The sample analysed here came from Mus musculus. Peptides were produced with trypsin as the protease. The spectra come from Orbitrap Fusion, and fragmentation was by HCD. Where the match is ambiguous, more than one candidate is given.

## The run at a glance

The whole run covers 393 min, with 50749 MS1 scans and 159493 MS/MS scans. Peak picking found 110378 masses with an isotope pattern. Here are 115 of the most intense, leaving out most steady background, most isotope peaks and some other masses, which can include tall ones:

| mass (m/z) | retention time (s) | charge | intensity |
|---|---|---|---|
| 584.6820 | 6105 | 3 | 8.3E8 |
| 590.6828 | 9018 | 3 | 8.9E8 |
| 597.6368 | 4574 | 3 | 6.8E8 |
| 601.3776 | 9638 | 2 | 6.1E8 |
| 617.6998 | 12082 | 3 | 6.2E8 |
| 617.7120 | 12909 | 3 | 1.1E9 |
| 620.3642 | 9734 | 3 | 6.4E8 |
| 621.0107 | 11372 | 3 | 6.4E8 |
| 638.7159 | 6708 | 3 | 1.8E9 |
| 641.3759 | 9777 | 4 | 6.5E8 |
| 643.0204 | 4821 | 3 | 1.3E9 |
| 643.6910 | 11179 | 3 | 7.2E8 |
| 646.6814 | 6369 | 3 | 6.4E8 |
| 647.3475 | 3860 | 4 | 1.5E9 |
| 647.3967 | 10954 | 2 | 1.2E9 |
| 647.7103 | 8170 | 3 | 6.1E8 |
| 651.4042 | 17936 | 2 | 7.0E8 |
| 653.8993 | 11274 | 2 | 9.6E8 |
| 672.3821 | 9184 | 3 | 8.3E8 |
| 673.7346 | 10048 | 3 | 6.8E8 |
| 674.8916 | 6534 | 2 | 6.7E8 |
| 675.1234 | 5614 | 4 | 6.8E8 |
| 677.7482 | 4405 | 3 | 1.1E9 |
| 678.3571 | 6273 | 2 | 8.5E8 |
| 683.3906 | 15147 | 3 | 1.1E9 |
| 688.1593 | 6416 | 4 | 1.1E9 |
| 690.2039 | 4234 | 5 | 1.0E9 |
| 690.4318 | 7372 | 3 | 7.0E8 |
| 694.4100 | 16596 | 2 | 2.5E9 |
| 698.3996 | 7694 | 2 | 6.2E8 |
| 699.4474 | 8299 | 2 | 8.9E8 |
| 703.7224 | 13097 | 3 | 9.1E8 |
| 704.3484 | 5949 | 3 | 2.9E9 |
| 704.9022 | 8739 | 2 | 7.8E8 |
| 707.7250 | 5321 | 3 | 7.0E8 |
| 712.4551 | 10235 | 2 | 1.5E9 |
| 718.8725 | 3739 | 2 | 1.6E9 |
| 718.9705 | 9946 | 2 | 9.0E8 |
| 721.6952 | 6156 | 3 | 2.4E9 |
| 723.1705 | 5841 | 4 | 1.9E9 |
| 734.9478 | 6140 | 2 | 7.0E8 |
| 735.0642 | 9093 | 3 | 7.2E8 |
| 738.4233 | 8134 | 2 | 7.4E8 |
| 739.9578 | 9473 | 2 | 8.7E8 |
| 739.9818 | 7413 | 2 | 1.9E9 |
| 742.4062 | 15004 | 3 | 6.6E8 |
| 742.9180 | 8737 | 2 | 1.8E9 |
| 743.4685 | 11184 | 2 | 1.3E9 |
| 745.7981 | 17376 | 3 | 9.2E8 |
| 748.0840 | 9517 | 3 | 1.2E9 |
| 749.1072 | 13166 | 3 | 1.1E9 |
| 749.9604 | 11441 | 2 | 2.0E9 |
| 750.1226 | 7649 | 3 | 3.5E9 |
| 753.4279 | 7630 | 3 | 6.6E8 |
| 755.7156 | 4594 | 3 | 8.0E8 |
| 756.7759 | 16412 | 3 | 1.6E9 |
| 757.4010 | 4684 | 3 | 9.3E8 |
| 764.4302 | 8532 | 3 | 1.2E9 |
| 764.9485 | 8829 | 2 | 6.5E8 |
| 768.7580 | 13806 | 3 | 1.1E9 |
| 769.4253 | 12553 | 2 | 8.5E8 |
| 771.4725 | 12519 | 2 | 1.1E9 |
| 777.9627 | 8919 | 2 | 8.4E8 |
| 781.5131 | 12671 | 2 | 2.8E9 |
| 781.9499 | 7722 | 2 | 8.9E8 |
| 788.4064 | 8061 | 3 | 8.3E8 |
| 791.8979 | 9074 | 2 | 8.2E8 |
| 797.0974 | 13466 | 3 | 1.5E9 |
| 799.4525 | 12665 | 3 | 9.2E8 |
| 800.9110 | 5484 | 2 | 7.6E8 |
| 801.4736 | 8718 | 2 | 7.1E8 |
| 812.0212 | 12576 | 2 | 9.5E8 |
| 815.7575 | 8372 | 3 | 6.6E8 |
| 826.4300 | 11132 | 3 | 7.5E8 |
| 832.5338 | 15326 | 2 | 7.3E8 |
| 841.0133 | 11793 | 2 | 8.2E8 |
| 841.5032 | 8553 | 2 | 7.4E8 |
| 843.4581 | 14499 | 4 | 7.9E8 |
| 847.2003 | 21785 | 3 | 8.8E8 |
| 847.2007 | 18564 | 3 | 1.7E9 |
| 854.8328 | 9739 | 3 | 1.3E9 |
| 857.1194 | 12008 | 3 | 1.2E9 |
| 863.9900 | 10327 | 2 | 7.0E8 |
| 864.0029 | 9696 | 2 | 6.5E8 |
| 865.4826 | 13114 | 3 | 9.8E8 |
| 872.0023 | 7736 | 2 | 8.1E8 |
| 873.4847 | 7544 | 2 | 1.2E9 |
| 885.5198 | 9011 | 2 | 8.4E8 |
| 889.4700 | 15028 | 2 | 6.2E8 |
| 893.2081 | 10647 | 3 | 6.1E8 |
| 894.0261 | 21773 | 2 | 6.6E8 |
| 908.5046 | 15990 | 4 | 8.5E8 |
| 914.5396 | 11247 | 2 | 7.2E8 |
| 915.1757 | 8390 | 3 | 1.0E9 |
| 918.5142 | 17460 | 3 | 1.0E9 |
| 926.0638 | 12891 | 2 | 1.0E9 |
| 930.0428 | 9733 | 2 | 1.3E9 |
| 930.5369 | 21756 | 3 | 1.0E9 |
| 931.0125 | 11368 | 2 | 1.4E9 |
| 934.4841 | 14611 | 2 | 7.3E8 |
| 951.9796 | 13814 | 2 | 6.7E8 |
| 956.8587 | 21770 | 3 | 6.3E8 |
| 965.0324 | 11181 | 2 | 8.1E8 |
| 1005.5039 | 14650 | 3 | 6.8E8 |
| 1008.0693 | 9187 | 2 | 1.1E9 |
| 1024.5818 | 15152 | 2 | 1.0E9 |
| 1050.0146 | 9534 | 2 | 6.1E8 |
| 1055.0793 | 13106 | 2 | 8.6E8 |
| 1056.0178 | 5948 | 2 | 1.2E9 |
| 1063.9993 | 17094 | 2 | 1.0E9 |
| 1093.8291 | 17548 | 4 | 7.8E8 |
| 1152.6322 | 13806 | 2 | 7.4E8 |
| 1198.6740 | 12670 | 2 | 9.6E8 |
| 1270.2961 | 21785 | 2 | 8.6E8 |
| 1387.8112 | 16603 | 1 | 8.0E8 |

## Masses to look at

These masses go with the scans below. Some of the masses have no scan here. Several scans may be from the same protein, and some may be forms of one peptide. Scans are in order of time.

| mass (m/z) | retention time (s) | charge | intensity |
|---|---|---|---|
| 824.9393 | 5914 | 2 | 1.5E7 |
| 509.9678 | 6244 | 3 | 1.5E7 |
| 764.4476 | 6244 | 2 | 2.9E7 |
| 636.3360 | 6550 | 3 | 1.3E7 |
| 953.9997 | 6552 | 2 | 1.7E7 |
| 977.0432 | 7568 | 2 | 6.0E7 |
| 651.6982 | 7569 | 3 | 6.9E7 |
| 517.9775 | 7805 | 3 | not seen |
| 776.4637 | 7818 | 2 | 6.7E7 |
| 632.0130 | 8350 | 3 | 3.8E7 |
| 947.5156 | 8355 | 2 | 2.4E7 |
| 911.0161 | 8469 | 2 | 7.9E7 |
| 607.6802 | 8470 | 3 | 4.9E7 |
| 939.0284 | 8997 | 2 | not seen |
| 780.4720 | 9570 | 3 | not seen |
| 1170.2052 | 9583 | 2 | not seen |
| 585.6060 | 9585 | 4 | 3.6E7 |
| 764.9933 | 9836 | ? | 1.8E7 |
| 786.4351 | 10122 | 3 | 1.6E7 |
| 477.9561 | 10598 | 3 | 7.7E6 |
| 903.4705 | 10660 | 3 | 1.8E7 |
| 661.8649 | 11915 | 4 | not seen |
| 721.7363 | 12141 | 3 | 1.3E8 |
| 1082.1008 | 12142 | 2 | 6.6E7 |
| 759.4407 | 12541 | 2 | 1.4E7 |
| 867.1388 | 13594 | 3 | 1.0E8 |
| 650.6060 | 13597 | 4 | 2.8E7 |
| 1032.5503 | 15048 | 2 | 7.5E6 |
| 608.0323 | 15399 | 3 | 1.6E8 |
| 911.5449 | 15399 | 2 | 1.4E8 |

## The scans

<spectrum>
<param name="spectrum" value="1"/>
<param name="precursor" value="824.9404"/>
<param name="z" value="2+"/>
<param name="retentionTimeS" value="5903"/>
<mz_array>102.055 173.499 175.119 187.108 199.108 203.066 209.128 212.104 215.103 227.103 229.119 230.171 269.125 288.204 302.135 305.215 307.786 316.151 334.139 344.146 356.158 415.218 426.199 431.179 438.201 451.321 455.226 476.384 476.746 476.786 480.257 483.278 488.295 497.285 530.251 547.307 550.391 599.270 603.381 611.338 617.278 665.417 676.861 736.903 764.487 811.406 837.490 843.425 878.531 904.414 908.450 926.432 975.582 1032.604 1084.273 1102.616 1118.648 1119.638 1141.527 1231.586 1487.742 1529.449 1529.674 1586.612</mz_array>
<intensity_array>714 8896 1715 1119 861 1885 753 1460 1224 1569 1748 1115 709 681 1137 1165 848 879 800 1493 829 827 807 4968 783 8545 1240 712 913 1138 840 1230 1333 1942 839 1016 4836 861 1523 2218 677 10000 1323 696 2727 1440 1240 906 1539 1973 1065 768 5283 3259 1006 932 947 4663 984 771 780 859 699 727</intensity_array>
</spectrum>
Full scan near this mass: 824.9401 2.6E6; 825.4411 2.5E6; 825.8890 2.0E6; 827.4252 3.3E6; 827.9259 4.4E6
Top hit: SDIDVSGPNVDVK[TMTpro], very strong
From: AHNAK nucleoprotein (Ahnak, E9Q616)
Interpreted peaks:
mz,ion
451.32,y1
550.39,y2
665.42,y3
764.49,y4
878.53,y5
975.58,y6
488.30,y6++
1032.60,y7
1119.64,y8
203.07,b2
316.15,b3
431.18,b4
530.25,b5
617.28,b6
1102.62,y8-NH3
599.27,b6-H2O
187.11,int VS
212.10,int PN
215.10,int DV
229.12,int DI
269.13,int GPN
302.14,int DVS
344.15,int DID
356.16,int SGPN
415.22,int IDVS
426.20,int PNVD
305.22,cleaved tag

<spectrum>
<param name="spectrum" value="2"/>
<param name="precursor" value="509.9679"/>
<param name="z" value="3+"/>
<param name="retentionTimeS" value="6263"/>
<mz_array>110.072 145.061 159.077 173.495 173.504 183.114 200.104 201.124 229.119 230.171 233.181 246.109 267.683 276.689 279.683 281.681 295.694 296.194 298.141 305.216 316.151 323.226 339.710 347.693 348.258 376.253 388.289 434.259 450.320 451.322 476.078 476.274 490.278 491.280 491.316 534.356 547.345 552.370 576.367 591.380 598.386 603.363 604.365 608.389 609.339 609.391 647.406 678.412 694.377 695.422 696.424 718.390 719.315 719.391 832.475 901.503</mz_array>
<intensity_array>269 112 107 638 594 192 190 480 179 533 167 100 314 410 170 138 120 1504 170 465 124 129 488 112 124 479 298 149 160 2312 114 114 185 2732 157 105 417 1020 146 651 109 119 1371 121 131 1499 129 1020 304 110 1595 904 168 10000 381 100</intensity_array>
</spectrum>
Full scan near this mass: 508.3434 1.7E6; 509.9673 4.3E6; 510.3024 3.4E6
Top hit: [TMTpro]-ADLDISGTK[TMTpro], very strong
From: AHNAK nucleoprotein (Ahnak, E9Q616)
Interpreted peaks:
mz,ion
451.32,y1
552.37,y2
276.69,y2++
609.39,y3
696.42,y4
376.25,b1
491.28,b2
604.37,b3
719.39,b4
832.48,b5
534.36,y2-H2O
267.68,y2-H2O++
591.38,y3-H2O
296.19,y3-H2O++
678.41,y4-H2O
339.71,y4-H2O++
901.50,b6-H2O
348.26,a1
576.37,a3
145.06,int SG
159.08,int GT
183.11,int IS-H2O
201.12,int IS
229.12,int DL
246.11,int SGT
298.14,int DIS-H2O
316.15,int DIS
305.22,cleaved tag

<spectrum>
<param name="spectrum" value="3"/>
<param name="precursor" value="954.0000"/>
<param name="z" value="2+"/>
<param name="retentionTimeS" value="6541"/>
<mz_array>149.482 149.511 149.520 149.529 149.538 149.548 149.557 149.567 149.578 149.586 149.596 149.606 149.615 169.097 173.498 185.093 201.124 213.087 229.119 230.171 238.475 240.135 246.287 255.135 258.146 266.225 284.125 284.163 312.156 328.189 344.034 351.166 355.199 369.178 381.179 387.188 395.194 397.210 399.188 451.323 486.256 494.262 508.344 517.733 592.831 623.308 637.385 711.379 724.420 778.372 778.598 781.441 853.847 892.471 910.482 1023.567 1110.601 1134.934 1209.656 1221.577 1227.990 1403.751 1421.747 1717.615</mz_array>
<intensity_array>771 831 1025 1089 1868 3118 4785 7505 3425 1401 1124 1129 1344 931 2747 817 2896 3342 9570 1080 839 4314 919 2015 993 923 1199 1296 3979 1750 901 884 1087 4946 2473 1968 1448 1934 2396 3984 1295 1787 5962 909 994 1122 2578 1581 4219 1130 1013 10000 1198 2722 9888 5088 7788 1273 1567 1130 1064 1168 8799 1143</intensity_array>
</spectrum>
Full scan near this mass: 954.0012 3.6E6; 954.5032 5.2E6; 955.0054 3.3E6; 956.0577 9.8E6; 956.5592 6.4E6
Top hit: VEVSAPDVSIEGSEGK[TMTpro], very strong
From: AHNAK nucleoprotein (Ahnak, E9Q616)
Interpreted peaks:
mz,ion
451.32,y1
508.34,y2
637.39,y3
724.42,y4
781.44,y5
910.48,y6
1023.57,y7
1110.60,y8
1209.66,y9
1421.75,y11
711.38,y11++
229.12,b2
328.19,b3
486.26,b5
892.47,y6-H2O
1403.75,y11-H2O
397.21,b4-H2O
201.12,a2
169.10,int AP
185.09,int PD-CO
213.09,int PD
240.14,int VSA-H2O
258.15,int VSA
284.13,int APD
312.16,int PDV
355.20,int VSAP
387.19,int EVSA
399.19,int PDVS

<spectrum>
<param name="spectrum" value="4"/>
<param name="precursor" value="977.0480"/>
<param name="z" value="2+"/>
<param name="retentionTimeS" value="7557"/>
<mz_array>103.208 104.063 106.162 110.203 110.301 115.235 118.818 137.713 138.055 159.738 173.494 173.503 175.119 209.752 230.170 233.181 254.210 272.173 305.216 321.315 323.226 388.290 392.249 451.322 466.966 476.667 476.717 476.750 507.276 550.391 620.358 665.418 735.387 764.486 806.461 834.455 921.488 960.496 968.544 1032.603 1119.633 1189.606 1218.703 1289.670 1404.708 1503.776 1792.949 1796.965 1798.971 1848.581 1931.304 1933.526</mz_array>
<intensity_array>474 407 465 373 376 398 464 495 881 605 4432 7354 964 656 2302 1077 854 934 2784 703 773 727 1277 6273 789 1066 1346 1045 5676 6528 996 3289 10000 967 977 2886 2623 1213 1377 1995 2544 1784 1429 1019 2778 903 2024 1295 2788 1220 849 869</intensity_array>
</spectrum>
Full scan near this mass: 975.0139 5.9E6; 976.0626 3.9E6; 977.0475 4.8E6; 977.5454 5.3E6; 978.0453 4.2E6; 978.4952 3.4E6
Relative to scan 1, this peptide measures about 304.22 Da heavier. Recurring here: that scan's y1, y2, y3, y4, y7 and y8. Shifted by that mass: that scan's b2 to 507.28, b3 to 620.36, b4 to 735.39, b5 to 834.46, b6 to 921.49.
Top hit: [TMTpro]-SDIDVSGPNVDVK[TMTpro], very strong
From: AHNAK nucleoprotein (Ahnak, E9Q616)
Interpreted peaks:
mz,ion
451.32,y1
550.39,y2
665.42,y3
764.49,y4
1032.60,y7
1119.63,y8
1218.70,y9
392.25,b1
507.28,b2
620.36,b3
735.39,b4
834.46,b5
921.49,b6
1189.61,b9
960.50,b7-H2O
806.46,a5
305.22,cleaved tag

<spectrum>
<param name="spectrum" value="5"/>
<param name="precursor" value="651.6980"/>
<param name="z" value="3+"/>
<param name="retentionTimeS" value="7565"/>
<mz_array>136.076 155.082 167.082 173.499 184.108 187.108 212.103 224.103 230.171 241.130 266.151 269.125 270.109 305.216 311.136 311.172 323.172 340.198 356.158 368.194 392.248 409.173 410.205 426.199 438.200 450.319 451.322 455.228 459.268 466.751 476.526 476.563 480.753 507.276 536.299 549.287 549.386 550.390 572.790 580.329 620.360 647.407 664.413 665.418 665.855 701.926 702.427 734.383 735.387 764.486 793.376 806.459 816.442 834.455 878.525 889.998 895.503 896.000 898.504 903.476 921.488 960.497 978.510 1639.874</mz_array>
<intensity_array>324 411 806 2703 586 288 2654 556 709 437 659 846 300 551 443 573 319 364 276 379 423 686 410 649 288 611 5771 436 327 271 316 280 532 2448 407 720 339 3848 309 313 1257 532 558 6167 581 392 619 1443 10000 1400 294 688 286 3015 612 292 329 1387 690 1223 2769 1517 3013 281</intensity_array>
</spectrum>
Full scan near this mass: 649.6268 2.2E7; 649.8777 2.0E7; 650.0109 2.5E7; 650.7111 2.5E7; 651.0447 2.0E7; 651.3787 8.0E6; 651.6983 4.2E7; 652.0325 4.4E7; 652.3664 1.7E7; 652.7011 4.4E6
The same neutral mass as scan 4, in a different charge state and at about the same time. Recurring here: scan 4's b3, b4, b5, b6, y1, y2, y3 and y4.
Top hit: [TMTpro]-SDIDVSGPNVDVK[TMTpro], very strong
From: AHNAK nucleoprotein (Ahnak, E9Q616)
Interpreted peaks:
mz,ion
451.32,y1
550.39,y2
665.42,y3
764.49,y4
878.53,y5
392.25,b1
507.28,b2
620.36,b3
735.39,b4
834.46,b5
921.49,b6
978.51,b7
647.41,y3-H2O
816.44,b5-H2O
903.48,b6-H2O
960.50,b7-H2O
806.46,a5
155.08,int GP
184.11,int PN-CO
187.11,int VS
212.10,int PN
269.13,int GPN
311.17,int PNV
356.16,int SGPN
368.19,int GPNV
426.20,int PNVD
305.22,cleaved tag

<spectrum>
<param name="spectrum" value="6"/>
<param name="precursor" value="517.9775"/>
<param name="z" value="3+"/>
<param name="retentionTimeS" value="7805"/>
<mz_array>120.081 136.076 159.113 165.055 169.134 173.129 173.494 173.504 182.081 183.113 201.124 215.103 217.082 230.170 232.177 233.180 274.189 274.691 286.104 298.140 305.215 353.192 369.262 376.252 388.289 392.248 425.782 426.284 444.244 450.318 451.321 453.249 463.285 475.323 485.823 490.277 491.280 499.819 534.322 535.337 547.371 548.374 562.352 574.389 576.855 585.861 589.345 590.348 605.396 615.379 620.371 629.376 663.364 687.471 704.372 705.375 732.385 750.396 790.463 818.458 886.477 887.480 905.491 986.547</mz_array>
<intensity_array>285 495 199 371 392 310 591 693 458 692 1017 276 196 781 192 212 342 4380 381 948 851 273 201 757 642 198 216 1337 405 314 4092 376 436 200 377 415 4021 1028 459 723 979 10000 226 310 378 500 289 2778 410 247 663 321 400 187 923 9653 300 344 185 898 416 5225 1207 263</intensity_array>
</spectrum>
Top hit: [TMTpro]-ADVDISVPK[TMTpro], very strong
From: AHNAK nucleoprotein (Ahnak, E9Q616)
Interpreted peaks:
mz,ion
451.32,y1
548.37,y2
274.69,y2++
376.25,b1
491.28,b2
590.35,b3
705.38,b4
818.46,b5
905.49,b6
887.48,b6-H2O
986.55,b7-H2O
463.29,a2
562.35,a3
790.46,a5
173.13,int IS-CO
183.11,int IS-H2O
201.12,int IS
215.10,int DV
305.22,cleaved tag

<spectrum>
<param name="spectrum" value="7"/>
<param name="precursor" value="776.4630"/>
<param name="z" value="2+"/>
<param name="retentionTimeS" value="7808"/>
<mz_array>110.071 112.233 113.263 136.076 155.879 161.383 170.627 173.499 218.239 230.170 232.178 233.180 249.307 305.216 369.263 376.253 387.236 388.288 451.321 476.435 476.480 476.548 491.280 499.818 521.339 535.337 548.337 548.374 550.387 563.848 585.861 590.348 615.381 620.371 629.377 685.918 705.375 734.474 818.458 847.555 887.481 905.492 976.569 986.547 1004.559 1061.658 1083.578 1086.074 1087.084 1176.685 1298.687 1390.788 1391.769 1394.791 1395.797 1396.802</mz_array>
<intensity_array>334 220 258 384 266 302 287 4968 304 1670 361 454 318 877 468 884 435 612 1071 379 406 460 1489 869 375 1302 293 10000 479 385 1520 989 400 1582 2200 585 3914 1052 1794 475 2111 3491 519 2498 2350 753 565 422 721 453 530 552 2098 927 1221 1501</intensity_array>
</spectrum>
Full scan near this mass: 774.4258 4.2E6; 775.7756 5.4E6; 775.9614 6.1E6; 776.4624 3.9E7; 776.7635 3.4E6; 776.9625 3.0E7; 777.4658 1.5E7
Same neutral mass as scan 6, at another charge and at about the same time. Recurring here: scan 6's b1, b2, b3, b4, b5, b6, y1 and y2.
Top hit: [TMTpro]-ADVDISVPK[TMTpro], very strong
From: AHNAK nucleoprotein (Ahnak, E9Q616)
Interpreted peaks:
mz,ion
451.32,y1
548.37,y2
734.47,y4
847.56,y5
1061.66,y7
1176.69,y8
376.25,b1
491.28,b2
590.35,b3
705.38,b4
818.46,b5
905.49,b6
1004.56,b7
887.48,b6-H2O
986.55,b7-H2O
976.57,a7
305.22,cleaved tag

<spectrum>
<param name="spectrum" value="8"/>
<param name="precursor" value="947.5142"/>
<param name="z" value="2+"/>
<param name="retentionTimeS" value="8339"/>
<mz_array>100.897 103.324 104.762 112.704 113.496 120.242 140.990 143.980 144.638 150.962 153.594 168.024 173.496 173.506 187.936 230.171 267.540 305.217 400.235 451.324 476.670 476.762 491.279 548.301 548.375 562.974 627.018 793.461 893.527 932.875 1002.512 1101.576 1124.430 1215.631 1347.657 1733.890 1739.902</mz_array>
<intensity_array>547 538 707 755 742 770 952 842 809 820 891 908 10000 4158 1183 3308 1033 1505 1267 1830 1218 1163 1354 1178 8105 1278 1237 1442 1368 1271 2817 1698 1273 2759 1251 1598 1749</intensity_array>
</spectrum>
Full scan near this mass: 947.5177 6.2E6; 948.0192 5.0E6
Top hit: [TMTpro]-GEGPELDVNMPK[TMTpro], very strong
From: AHNAK nucleoprotein (Ahnak, E9Q616)
Interpreted peaks:
mz,ion
451.32,y1
548.38,y2
793.46,y4
491.28,b2
548.30,b3
1002.51,b7
1101.58,b8
1215.63,b9
305.22,cleaved tag

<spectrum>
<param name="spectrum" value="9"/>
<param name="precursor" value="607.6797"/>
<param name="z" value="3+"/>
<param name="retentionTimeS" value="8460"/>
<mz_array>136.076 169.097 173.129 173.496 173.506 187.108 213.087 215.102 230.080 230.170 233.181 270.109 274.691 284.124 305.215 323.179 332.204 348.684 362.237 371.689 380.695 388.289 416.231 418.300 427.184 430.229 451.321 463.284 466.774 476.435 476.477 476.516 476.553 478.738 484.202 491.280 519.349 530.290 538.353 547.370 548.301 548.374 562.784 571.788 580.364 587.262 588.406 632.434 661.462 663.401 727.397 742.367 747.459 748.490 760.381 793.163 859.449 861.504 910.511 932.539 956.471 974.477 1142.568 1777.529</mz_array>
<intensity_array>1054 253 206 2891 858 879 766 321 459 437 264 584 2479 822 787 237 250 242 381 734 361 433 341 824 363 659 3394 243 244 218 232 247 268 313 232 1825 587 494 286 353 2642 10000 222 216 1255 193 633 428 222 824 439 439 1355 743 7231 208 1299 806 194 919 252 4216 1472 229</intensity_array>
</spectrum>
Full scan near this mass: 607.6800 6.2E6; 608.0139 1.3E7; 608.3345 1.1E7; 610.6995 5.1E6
Top hit: [TMTpro]-GEGPDVDVSLPK[TMTpro], very strong
From: AHNAK nucleoprotein (Ahnak, E9Q616)
Interpreted peaks:
mz,ion
451.32,y1
548.37,y2
274.69,y2++
661.46,y3
748.49,y4
362.24,b1
491.28,b2
548.30,b3
760.38,b5
859.45,b6
974.48,b7
530.29,b3-H2O
742.37,b5-H2O
956.47,b7-H2O
1142.57,b9-H2O
463.28,a2
169.10,int VS-H2O
187.11,int VS
213.09,int PD
215.10,int DV
270.11,int GPD
284.12,int EGP
427.18,int PDVD
305.22,cleaved tag

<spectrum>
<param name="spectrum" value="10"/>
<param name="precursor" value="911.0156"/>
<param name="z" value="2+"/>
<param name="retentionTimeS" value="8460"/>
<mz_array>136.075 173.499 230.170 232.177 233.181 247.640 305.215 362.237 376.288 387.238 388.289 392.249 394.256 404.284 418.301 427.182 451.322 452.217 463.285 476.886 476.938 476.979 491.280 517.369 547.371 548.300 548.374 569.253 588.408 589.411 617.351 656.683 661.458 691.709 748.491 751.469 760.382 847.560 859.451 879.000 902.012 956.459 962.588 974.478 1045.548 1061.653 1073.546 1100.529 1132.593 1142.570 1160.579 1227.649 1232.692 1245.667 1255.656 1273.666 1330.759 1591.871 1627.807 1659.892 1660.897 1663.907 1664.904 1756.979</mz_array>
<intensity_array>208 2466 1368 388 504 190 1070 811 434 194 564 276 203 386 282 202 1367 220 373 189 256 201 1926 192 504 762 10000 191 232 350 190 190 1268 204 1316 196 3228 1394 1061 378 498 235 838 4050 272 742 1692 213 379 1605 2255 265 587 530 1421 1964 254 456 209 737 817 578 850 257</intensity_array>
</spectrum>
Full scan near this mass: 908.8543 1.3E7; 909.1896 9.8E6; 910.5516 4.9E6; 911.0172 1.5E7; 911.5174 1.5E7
The same neutral mass as scan 9, at another charge and at about the same time. Shared peaks include scan 9's b3, b5, b6, b7, y1, y2, y3 and y4.
Top hit: [TMTpro]-GEGPDVDVSLPK[TMTpro], very strong
From: AHNAK nucleoprotein (Ahnak, E9Q616)
Interpreted peaks:
mz,ion
451.32,y1
548.37,y2
661.46,y3
748.49,y4
847.56,y5
962.59,y6
1061.65,y7
1330.76,y10
362.24,b1
491.28,b2
548.30,b3
760.38,b5
859.45,b6
974.48,b7
1073.55,b8
1160.58,b9
1273.67,b10
956.46,b7-H2O
1142.57,b9-H2O
1255.66,b10-H2O
463.29,a2
1045.55,a8
1245.67,a10
902.01,parent-H2O++
427.18,int PDVD
305.22,cleaved tag

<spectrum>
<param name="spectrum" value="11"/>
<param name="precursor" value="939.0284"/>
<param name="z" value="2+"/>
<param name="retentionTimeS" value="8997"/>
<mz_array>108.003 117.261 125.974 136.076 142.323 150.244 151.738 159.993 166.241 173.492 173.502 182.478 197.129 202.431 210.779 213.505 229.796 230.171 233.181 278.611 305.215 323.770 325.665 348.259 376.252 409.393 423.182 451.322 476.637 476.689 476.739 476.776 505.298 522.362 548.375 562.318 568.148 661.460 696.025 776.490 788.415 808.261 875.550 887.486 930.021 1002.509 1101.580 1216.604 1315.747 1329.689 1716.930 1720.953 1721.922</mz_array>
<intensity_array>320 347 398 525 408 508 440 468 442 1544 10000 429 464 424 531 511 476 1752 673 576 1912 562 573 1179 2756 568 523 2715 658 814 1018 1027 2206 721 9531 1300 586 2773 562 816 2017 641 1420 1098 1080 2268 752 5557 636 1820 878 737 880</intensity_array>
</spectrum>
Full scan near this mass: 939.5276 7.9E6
Top hit: [TMTpro]-AEGPEVDVN[Deamidated]LPK[TMTpro], very strong
From: AHNAK nucleoprotein (Ahnak, E9Q616)
Interpreted peaks:
mz,ion
451.32,y1
548.38,y2
661.46,y3
776.49,y4
875.55,y5
1315.75,y9
376.25,b1
505.30,b2
562.32,b3
788.42,b5
887.49,b6
1002.51,b7
1101.58,b8
1216.60,b9
1329.69,b10
348.26,a1
930.02,parent-H2O++
305.22,cleaved tag

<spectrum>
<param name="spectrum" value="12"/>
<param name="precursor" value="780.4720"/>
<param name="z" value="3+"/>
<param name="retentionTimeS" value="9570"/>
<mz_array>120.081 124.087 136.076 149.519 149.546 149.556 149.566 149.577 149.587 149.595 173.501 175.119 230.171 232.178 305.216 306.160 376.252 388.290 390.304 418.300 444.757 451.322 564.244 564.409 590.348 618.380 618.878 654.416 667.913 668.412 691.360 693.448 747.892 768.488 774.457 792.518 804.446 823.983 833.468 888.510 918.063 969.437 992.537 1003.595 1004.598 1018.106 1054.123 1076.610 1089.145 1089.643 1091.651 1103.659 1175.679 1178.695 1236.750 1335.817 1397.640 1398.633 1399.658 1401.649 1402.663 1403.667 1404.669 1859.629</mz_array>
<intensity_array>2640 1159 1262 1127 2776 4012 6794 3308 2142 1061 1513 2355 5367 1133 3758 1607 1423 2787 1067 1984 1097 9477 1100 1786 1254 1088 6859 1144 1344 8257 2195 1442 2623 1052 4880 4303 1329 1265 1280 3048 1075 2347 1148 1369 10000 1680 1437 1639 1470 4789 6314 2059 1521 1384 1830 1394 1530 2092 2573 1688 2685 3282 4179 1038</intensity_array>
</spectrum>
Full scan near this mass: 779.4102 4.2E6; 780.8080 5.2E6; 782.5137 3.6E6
Top hit: [TMTpro]-AEGEIK[TMTpro]VPDVELK[TMTpro], very strong
From: AHNAK nucleoprotein (Ahnak, E9Q616)
Interpreted peaks:
mz,ion
451.32,y1
564.41,y2
693.45,y3
792.52,y4
1004.60,y6
1103.66,y7
768.49,y8++
918.06,y11++
376.25,b1
691.36,b4
804.45,b5
1236.75,b6
618.88,b6++
1335.82,b7
668.41,b7++
774.46,b9++
823.98,b10++
888.51,b11++
305.22,cleaved tag

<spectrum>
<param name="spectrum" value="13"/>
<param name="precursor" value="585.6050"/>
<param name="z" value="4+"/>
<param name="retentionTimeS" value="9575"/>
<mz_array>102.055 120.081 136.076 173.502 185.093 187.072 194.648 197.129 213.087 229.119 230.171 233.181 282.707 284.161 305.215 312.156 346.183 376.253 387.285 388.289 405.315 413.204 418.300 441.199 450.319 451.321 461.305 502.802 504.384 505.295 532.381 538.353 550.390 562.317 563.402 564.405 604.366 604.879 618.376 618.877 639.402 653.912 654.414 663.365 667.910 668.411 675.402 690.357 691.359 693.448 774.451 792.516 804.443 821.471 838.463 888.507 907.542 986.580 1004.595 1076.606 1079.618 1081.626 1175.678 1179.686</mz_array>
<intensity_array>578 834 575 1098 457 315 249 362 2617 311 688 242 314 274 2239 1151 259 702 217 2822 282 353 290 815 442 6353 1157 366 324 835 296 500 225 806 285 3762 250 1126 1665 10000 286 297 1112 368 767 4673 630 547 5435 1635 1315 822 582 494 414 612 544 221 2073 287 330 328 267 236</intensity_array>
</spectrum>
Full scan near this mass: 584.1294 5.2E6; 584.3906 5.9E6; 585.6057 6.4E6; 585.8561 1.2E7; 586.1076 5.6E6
Same neutral mass as scan 12, at another charge and at about the same time. The peaks in common include that scan's b7++, b9++, b11++, y1, y2, y3, y4 and y6.
Top hit: [TMTpro]-AEGEIK[TMTpro]VPDVELK[TMTpro], very strong
From: AHNAK nucleoprotein (Ahnak, E9Q616)
Interpreted peaks:
mz,ion
451.32,y1
564.41,y2
282.71,y2++
693.45,y3
792.52,y4
907.54,y5
1004.60,y6
502.80,y6++
376.25,b1
505.30,b2
562.32,b3
691.36,b4
804.44,b5
618.88,b6++
668.41,b7++
774.45,b9++
888.51,b11++
986.58,y6-H2O
663.37,a4
185.09,int PD-CO
187.07,int EG
197.13,int VP
213.09,int PD
229.12,int VE
312.16,int VPD
441.20,int PDVE
504.38,int K[TMTpro]V-CO
532.38,int K[TMTpro]V
102.06,E immonium
305.22,cleaved tag

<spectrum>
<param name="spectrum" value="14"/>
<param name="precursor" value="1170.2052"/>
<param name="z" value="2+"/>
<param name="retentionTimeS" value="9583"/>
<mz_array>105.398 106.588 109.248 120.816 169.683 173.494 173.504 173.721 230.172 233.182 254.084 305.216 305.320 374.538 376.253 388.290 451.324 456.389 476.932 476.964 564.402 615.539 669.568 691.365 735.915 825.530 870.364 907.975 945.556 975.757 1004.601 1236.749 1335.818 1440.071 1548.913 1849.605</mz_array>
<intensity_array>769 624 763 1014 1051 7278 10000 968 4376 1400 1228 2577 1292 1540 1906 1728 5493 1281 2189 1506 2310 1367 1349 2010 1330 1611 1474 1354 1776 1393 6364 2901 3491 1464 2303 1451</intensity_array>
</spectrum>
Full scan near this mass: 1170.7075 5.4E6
The same neutral mass as scan 12, at another charge and at about the same time. The peaks in common include scan 12's b1, b4, b6, b7, y1, y2 and y6.
Top hit: [TMTpro]-AEGEIK[TMTpro]VPDVELK[TMTpro], very strong
From: AHNAK nucleoprotein (Ahnak, E9Q616)
Interpreted peaks:
mz,ion
451.32,y1
564.40,y2
1004.60,y6
376.25,b1
691.37,b4
1236.75,b6
1335.82,b7
305.22,cleaved tag

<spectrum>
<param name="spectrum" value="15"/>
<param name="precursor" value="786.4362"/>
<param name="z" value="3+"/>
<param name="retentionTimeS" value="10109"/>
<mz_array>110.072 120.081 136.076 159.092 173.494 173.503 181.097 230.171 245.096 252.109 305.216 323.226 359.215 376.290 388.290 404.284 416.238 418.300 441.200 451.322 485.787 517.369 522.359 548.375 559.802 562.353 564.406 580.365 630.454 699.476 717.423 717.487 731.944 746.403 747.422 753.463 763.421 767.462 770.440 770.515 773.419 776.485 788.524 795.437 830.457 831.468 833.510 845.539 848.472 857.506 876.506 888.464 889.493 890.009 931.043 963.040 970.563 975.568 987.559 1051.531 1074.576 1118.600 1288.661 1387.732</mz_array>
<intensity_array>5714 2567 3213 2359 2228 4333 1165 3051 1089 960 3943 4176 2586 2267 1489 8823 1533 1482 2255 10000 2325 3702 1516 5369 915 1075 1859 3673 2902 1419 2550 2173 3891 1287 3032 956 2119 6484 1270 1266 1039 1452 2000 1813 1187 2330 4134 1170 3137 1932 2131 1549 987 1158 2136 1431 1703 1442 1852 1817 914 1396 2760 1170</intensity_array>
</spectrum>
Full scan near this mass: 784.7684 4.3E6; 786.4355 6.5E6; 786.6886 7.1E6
Top hit: [TMTpro]-VDIDTPQ[Deamidated]VDVHGPDLK[TMTpro], strong
From: AHNAK nucleoprotein (Ahnak, E9Q616)
Interpreted peaks:
mz,ion
451.32,y1
564.41,y2
776.49,y4
833.51,y5
970.56,y6
485.79,y6++
404.28,b1
747.42,b4
848.47,b5
1074.58,b7
1288.66,b9
1387.73,b10
830.46,b5-H2O
376.29,a1
441.20,int PQ[Deamidated]VD
110.07,H immonium
305.22,cleaved tag

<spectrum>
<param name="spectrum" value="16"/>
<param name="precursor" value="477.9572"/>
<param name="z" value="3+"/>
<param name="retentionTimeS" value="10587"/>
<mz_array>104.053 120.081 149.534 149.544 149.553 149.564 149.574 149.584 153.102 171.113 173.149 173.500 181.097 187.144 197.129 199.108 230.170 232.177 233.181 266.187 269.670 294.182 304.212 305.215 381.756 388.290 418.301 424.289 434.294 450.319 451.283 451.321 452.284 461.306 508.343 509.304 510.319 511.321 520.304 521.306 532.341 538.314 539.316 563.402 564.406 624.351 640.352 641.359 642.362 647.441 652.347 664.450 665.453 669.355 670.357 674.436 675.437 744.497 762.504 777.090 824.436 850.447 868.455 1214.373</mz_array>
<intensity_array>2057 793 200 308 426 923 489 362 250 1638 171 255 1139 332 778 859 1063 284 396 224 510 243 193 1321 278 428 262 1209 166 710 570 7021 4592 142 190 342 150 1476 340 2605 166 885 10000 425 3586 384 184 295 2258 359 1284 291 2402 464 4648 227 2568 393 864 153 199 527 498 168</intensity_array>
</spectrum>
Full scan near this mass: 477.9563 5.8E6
Top hit: [TMTpro]-FSMPTLK[TMTpro], very strong
From: AHNAK nucleoprotein (Ahnak, E9Q616)
Interpreted peaks:
mz,ion
451.32,y1
564.41,y2
665.45,y3
762.50,y4
381.76,y4++
452.28,b1
539.32,b2
670.36,b3
868.46,b5
434.29,y1-NH3
647.44,y3-H2O
744.50,y4-H2O
521.31,b2-H2O
652.35,b3-H2O
850.45,b5-H2O
424.29,a1
511.32,a2
642.36,a3
171.11,int PT-CO
181.10,int PT-H2O
199.11,int PT
104.05,M immonium
120.08,F immonium
305.22,cleaved tag

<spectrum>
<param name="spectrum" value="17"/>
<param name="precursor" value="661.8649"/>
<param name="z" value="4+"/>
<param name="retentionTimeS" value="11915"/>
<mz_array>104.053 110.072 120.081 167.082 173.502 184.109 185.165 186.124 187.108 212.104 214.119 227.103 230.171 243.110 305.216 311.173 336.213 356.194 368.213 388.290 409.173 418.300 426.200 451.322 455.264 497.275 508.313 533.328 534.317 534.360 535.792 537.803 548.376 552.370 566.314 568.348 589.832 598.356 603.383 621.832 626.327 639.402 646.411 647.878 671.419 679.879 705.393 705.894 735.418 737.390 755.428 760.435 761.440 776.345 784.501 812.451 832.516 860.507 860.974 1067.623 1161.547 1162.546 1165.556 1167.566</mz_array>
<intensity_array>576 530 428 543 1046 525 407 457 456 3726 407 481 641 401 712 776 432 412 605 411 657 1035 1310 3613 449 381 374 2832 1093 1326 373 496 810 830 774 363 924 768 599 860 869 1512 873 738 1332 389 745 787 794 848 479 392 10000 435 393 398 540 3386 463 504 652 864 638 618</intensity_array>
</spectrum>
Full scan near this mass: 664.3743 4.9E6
Top hit: [TMTpro]-LDIDVPNVDVQGPELHM[Oxidation]K[TMTpro] via the M+1 peak, very strong
From: AHNAK nucleoprotein (Ahnak, E9Q616)
Interpreted peaks:
mz,ion
451.32,y1
598.36,y2
735.42,y3
368.21,y3++
537.80,y6++
566.31,y7++
679.88,y9++
737.39,y10++
418.30,b1
533.33,b2
646.41,b3
761.44,b4
860.51,b5
534.36,y2-CH4SO
671.42,y3-CH4SO
336.21,y3-CH4SO++
784.50,y4-CH4SO
1067.62,y7-CH4SO
534.32,y7-CH4SO++
621.83,y8-NH3++
647.88,y9-CH4SO++
705.39,y10-CH4SO++
832.52,a5
184.11,int PN-CO
186.12,int NV-CO
212.10,int PN
214.12,int NV
227.10,int PE
311.17,int VPN
426.20,int DVPN
104.05,M immonium
110.07,H immonium
305.22,cleaved tag
705.89,y10-CH4SO++ iso1

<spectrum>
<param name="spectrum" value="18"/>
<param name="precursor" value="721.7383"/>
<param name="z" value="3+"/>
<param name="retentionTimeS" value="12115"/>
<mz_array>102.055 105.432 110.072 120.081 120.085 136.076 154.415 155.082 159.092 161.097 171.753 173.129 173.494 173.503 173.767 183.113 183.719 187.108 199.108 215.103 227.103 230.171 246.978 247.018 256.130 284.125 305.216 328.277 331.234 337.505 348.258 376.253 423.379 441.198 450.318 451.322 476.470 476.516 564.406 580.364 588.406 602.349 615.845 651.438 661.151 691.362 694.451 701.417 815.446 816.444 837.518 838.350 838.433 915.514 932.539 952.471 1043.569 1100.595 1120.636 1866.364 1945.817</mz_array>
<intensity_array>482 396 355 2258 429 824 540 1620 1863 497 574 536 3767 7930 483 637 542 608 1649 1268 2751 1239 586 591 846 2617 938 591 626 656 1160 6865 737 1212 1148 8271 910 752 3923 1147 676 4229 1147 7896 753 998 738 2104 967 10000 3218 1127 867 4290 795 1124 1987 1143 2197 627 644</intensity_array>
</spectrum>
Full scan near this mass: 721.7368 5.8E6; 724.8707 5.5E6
Top hit: [TMTpro]-APEVDVQGPEWSLK[TMTpro], very strong
From: AHNAK nucleoprotein (Ahnak, E9Q616)
Interpreted peaks:
mz,ion
451.32,y1
564.41,y2
651.44,y3
837.52,y4
1120.64,y7
376.25,b1
602.35,b3
701.42,b4
816.44,b5
915.51,b6
1043.57,b7
1100.60,b8
615.85,y8-H2O++
348.26,a1
155.08,int GP
187.11,int VD-CO
199.11,int PE-CO
215.10,int VD
227.10,int PE
284.13,int GPE
441.20,int PEVD
102.06,E immonium
159.09,W immonium
305.22,cleaved tag

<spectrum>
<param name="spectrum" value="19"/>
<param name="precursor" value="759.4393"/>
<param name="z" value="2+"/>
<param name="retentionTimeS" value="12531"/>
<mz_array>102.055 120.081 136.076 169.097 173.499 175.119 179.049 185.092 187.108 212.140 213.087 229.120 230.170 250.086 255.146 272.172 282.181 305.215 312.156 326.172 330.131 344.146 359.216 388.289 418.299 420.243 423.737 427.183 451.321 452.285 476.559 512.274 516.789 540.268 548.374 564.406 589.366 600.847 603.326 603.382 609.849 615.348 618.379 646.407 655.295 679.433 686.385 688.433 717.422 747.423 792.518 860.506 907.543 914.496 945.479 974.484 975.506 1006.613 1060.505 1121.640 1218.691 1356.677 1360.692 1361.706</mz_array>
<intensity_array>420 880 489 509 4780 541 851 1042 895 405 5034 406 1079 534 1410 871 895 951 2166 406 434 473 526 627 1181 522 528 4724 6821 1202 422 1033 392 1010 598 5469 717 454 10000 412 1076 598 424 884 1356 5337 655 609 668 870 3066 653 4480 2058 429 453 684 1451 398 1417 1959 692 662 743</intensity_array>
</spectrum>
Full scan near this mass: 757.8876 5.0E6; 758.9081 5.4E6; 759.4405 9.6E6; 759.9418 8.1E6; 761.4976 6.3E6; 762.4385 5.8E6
Top hit: VSLPDVDLDLK[TMTpro], very strong
From: AHNAK nucleoprotein (Ahnak, E9Q616)
Interpreted peaks:
mz,ion
451.32,y1
564.41,y2
679.43,y3
792.52,y4
907.54,y5
1006.61,y6
1121.64,y7
1218.69,y8
609.85,y8++
187.11,b2
512.27,b5
600.85,y8-H2O++
169.10,b2-H2O
282.18,b3-H2O
312.16,int PDV
326.17,int LPD
330.13,int DVD
344.15,int DLD
427.18,int PDVD
540.27,int PDVDL
655.30,int PDVDLD
305.22,cleaved tag

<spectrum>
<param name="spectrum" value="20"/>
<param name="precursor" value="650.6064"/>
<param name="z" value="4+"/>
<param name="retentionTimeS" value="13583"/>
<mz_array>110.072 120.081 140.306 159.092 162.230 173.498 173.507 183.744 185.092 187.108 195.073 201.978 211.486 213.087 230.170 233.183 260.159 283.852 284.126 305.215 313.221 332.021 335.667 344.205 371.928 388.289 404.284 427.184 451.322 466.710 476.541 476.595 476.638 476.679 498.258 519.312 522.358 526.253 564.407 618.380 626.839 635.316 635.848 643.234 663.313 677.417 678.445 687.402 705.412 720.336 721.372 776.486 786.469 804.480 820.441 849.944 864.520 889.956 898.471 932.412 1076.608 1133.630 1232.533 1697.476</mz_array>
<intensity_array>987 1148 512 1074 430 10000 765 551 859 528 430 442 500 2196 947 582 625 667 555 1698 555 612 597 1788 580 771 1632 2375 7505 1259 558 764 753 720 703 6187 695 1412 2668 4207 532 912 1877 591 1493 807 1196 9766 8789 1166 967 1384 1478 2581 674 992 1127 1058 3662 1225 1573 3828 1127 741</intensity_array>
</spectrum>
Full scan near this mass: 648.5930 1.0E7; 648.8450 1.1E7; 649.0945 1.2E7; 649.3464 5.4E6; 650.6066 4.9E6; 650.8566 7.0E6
Top hit: [TMTpro]-VDVSVPDVDVHGPDWNLK[TMTpro], very strong
From: AHNAK nucleoprotein (Ahnak, E9Q616)
Interpreted peaks:
mz,ion
451.32,y1
564.41,y2
678.45,y3
1076.61,y6
1133.63,y7
635.85,y8++
849.94,y12++
898.47,y13++
404.28,b1
519.31,b2
618.38,b3
705.41,b4
804.48,b5
626.84,y8-H2O++
889.96,y13-NH3++
687.40,b4-H2O
786.47,b5-H2O
677.42,a4
776.49,a5
185.09,int PD-CO
187.11,int VS
213.09,int PD
427.18,int PDVD
526.25,int PDVDV
663.31,int PDVDVH
110.07,H immonium
159.09,W immonium
305.22,cleaved tag

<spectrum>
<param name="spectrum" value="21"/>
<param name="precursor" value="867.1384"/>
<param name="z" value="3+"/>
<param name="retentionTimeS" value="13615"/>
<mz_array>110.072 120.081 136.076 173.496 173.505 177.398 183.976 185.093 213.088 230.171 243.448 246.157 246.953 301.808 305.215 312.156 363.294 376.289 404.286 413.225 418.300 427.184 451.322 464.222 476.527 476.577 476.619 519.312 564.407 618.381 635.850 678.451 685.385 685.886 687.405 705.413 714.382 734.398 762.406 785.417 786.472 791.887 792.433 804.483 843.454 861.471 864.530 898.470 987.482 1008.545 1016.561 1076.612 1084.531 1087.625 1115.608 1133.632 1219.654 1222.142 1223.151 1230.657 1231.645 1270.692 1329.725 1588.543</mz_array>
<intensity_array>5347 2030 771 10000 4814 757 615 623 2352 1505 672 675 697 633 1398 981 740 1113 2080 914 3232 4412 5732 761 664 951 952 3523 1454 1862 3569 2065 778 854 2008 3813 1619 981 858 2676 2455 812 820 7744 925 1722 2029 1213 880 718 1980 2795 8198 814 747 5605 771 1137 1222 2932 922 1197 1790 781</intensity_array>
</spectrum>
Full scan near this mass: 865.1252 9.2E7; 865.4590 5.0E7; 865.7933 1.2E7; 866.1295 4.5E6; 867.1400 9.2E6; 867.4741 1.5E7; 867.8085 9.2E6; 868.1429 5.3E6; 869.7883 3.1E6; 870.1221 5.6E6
The same neutral mass as scan 20, at another charge. Shared peaks include that scan's b5, y1, y2, y3, y6, y7, y8++ and y13++.
Top hit: [TMTpro]-VDVSVPDVDVHGPDWNLK[TMTpro], very strong
From: AHNAK nucleoprotein (Ahnak, E9Q616)
Interpreted peaks:
mz,ion
451.32,y1
564.41,y2
678.45,y3
864.53,y4
1076.61,y6
1133.63,y7
1270.69,y8
635.85,y8++
685.39,y9++
792.43,y11++
898.47,y13++
404.29,b1
519.31,b2
618.38,b3
705.41,b4
804.48,b5
1016.56,b7
1230.66,b9
1329.73,b10
762.41,b12++
687.41,b4-H2O
786.47,b5-H2O
376.29,a1
861.47,parent-NH3+++
185.09,int PD-CO
213.09,int PD
312.16,int VPD
427.18,int PDVD
110.07,H immonium
305.22,cleaved tag
685.89,y9++ iso1

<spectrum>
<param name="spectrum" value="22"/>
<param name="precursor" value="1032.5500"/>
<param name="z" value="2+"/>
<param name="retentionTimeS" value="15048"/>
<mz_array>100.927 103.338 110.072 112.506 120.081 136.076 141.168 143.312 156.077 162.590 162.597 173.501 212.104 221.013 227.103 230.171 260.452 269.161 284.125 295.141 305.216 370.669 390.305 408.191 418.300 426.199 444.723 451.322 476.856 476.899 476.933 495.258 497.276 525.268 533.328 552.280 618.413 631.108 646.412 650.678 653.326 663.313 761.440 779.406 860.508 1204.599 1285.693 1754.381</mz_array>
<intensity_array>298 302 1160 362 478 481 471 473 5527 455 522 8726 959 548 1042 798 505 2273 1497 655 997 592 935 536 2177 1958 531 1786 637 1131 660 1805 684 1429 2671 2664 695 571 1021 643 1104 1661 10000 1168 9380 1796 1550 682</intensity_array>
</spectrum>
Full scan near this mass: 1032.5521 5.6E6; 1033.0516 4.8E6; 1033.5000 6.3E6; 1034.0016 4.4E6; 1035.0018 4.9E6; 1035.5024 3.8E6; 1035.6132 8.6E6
Top hit: [TMTpro]-LDIDVPNVDVQGPELH, very strong
From: AHNAK nucleoprotein (Ahnak, E9Q616)
Interpreted peaks:
mz,ion
156.08,y1
269.16,y2
495.26,y4
552.28,y5
779.41,y7
1204.60,y11
418.30,b1
533.33,b2
646.41,b3
761.44,b4
860.51,b5
1285.69,b9
663.31,y6-NH3
390.31,a1
618.41,a3
212.10,int PN
227.10,int PE
284.13,int GPE
426.20,int DVPN
525.27,int PNVDV
653.33,int PNVDVQ
110.07,H immonium
305.22,cleaved tag

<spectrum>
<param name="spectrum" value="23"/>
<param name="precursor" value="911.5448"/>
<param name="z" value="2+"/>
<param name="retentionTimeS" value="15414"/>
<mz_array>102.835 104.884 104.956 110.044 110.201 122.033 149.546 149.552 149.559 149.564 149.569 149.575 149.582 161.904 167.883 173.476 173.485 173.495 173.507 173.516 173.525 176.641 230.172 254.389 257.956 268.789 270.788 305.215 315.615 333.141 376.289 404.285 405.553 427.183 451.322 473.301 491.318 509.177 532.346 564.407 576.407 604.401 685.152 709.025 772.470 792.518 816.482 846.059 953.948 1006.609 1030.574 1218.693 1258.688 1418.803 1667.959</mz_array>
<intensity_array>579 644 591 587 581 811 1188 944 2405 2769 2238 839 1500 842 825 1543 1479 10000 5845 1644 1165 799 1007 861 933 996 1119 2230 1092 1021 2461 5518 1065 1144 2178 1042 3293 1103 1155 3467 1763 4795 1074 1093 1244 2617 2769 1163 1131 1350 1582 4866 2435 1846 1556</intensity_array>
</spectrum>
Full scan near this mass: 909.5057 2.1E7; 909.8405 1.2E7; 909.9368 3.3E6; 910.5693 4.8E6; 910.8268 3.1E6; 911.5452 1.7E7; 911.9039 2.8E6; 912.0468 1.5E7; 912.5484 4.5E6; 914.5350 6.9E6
Relative to scan 19, the neutral mass is about 304.21 Da heavier. Recurring here: that scan's y1, y2, y4, y6 and y8. Moved by the same mass: that scan's b2 to 491.32, b5 to 816.48.
Top hit: [TMTpro]-VSLPDVDLDLK[TMTpro], very strong
From: AHNAK nucleoprotein (Ahnak, E9Q616)
Interpreted peaks:
mz,ion
451.32,y1
564.41,y2
792.52,y4
1006.61,y6
1218.69,y8
1418.80,y10
404.29,b1
491.32,b2
604.40,b3
816.48,b5
1030.57,b7
1258.69,b9
473.30,b2-H2O
376.29,a1
576.41,a3
427.18,int PDVD
305.22,cleaved tag

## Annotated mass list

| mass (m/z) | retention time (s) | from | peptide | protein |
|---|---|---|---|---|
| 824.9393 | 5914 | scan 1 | SDIDVSGPNVDVK[TMTpro] | Ahnak |
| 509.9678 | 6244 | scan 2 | [TMTpro]-ADLDISGTK[TMTpro] | Ahnak |
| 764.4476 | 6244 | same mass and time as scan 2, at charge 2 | [TMTpro]-ADLDISGTK[TMTpro] | Ahnak |
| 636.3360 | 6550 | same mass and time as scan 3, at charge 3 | VEVSAPDVSIEGSEGK[TMTpro] | Ahnak |
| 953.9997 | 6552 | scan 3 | VEVSAPDVSIEGSEGK[TMTpro] | Ahnak |
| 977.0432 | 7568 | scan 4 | [TMTpro]-SDIDVSGPNVDVK[TMTpro] | Ahnak |
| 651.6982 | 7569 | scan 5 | [TMTpro]-SDIDVSGPNVDVK[TMTpro] | Ahnak |
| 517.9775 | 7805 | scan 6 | [TMTpro]-ADVDISVPK[TMTpro] | Ahnak |
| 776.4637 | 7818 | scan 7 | [TMTpro]-ADVDISVPK[TMTpro] | Ahnak |
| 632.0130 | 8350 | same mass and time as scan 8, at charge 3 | [TMTpro]-GEGPELDVNMPK[TMTpro] | Ahnak |
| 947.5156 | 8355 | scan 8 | [TMTpro]-GEGPELDVNMPK[TMTpro] | Ahnak |
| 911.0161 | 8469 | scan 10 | [TMTpro]-GEGPDVDVSLPK[TMTpro] | Ahnak |
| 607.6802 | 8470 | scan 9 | [TMTpro]-GEGPDVDVSLPK[TMTpro] | Ahnak |
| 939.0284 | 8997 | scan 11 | [TMTpro]-AEGPEVDVN[Deamidated]LPK[TMTpro] | Ahnak |
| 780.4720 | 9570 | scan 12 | [TMTpro]-AEGEIK[TMTpro]VPDVELK[TMTpro] | Ahnak |
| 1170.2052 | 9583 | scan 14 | [TMTpro]-AEGEIK[TMTpro]VPDVELK[TMTpro] | Ahnak |
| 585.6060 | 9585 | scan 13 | [TMTpro]-AEGEIK[TMTpro]VPDVELK[TMTpro] | Ahnak |
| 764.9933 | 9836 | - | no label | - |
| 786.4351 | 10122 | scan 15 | [TMTpro]-VDIDTPQ[Deamidated]VDVHGPDLK[TMTpro] | Ahnak |
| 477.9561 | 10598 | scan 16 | [TMTpro]-FSMPTLK[TMTpro] | Ahnak |
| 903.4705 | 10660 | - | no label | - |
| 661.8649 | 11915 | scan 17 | [TMTpro]-LDIDVPNVDVQGPELHM[Oxidation]K[TMTpro] via the M+1 peak | Ahnak |
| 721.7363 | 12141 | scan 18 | [TMTpro]-APEVDVQGPEWSLK[TMTpro] | Ahnak |
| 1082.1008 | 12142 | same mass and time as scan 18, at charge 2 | [TMTpro]-APEVDVQGPEWSLK[TMTpro] | Ahnak |
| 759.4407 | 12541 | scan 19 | VSLPDVDLDLK[TMTpro] | Ahnak |
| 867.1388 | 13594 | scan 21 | [TMTpro]-VDVSVPDVDVHGPDWNLK[TMTpro] | Ahnak |
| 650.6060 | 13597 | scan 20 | [TMTpro]-VDVSVPDVDVHGPDWNLK[TMTpro] | Ahnak |
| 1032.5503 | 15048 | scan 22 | [TMTpro]-LDIDVPNVDVQGPELH | Ahnak |
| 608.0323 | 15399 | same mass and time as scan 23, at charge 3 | [TMTpro]-VSLPDVDLDLK[TMTpro] | Ahnak |
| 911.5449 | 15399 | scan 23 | [TMTpro]-VSLPDVDLDLK[TMTpro] | Ahnak |

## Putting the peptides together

- Scans 1, 2, 3, 4, 5, 6, 7, 8, 9, 10, 11, 12, 13, 14, 15, 16, 17, 18, 19, 20, 21, 22 and 23: 15 peptides of AHNAK nucleoprotein (Ahnak, E9Q616). These scans cover residues 732-747, 763-799, 842-854, 858-875, 903-915, 979-996, 1012-1032, 1066-1076, 1111-1124 and 1133-1151 of its 5656 residues.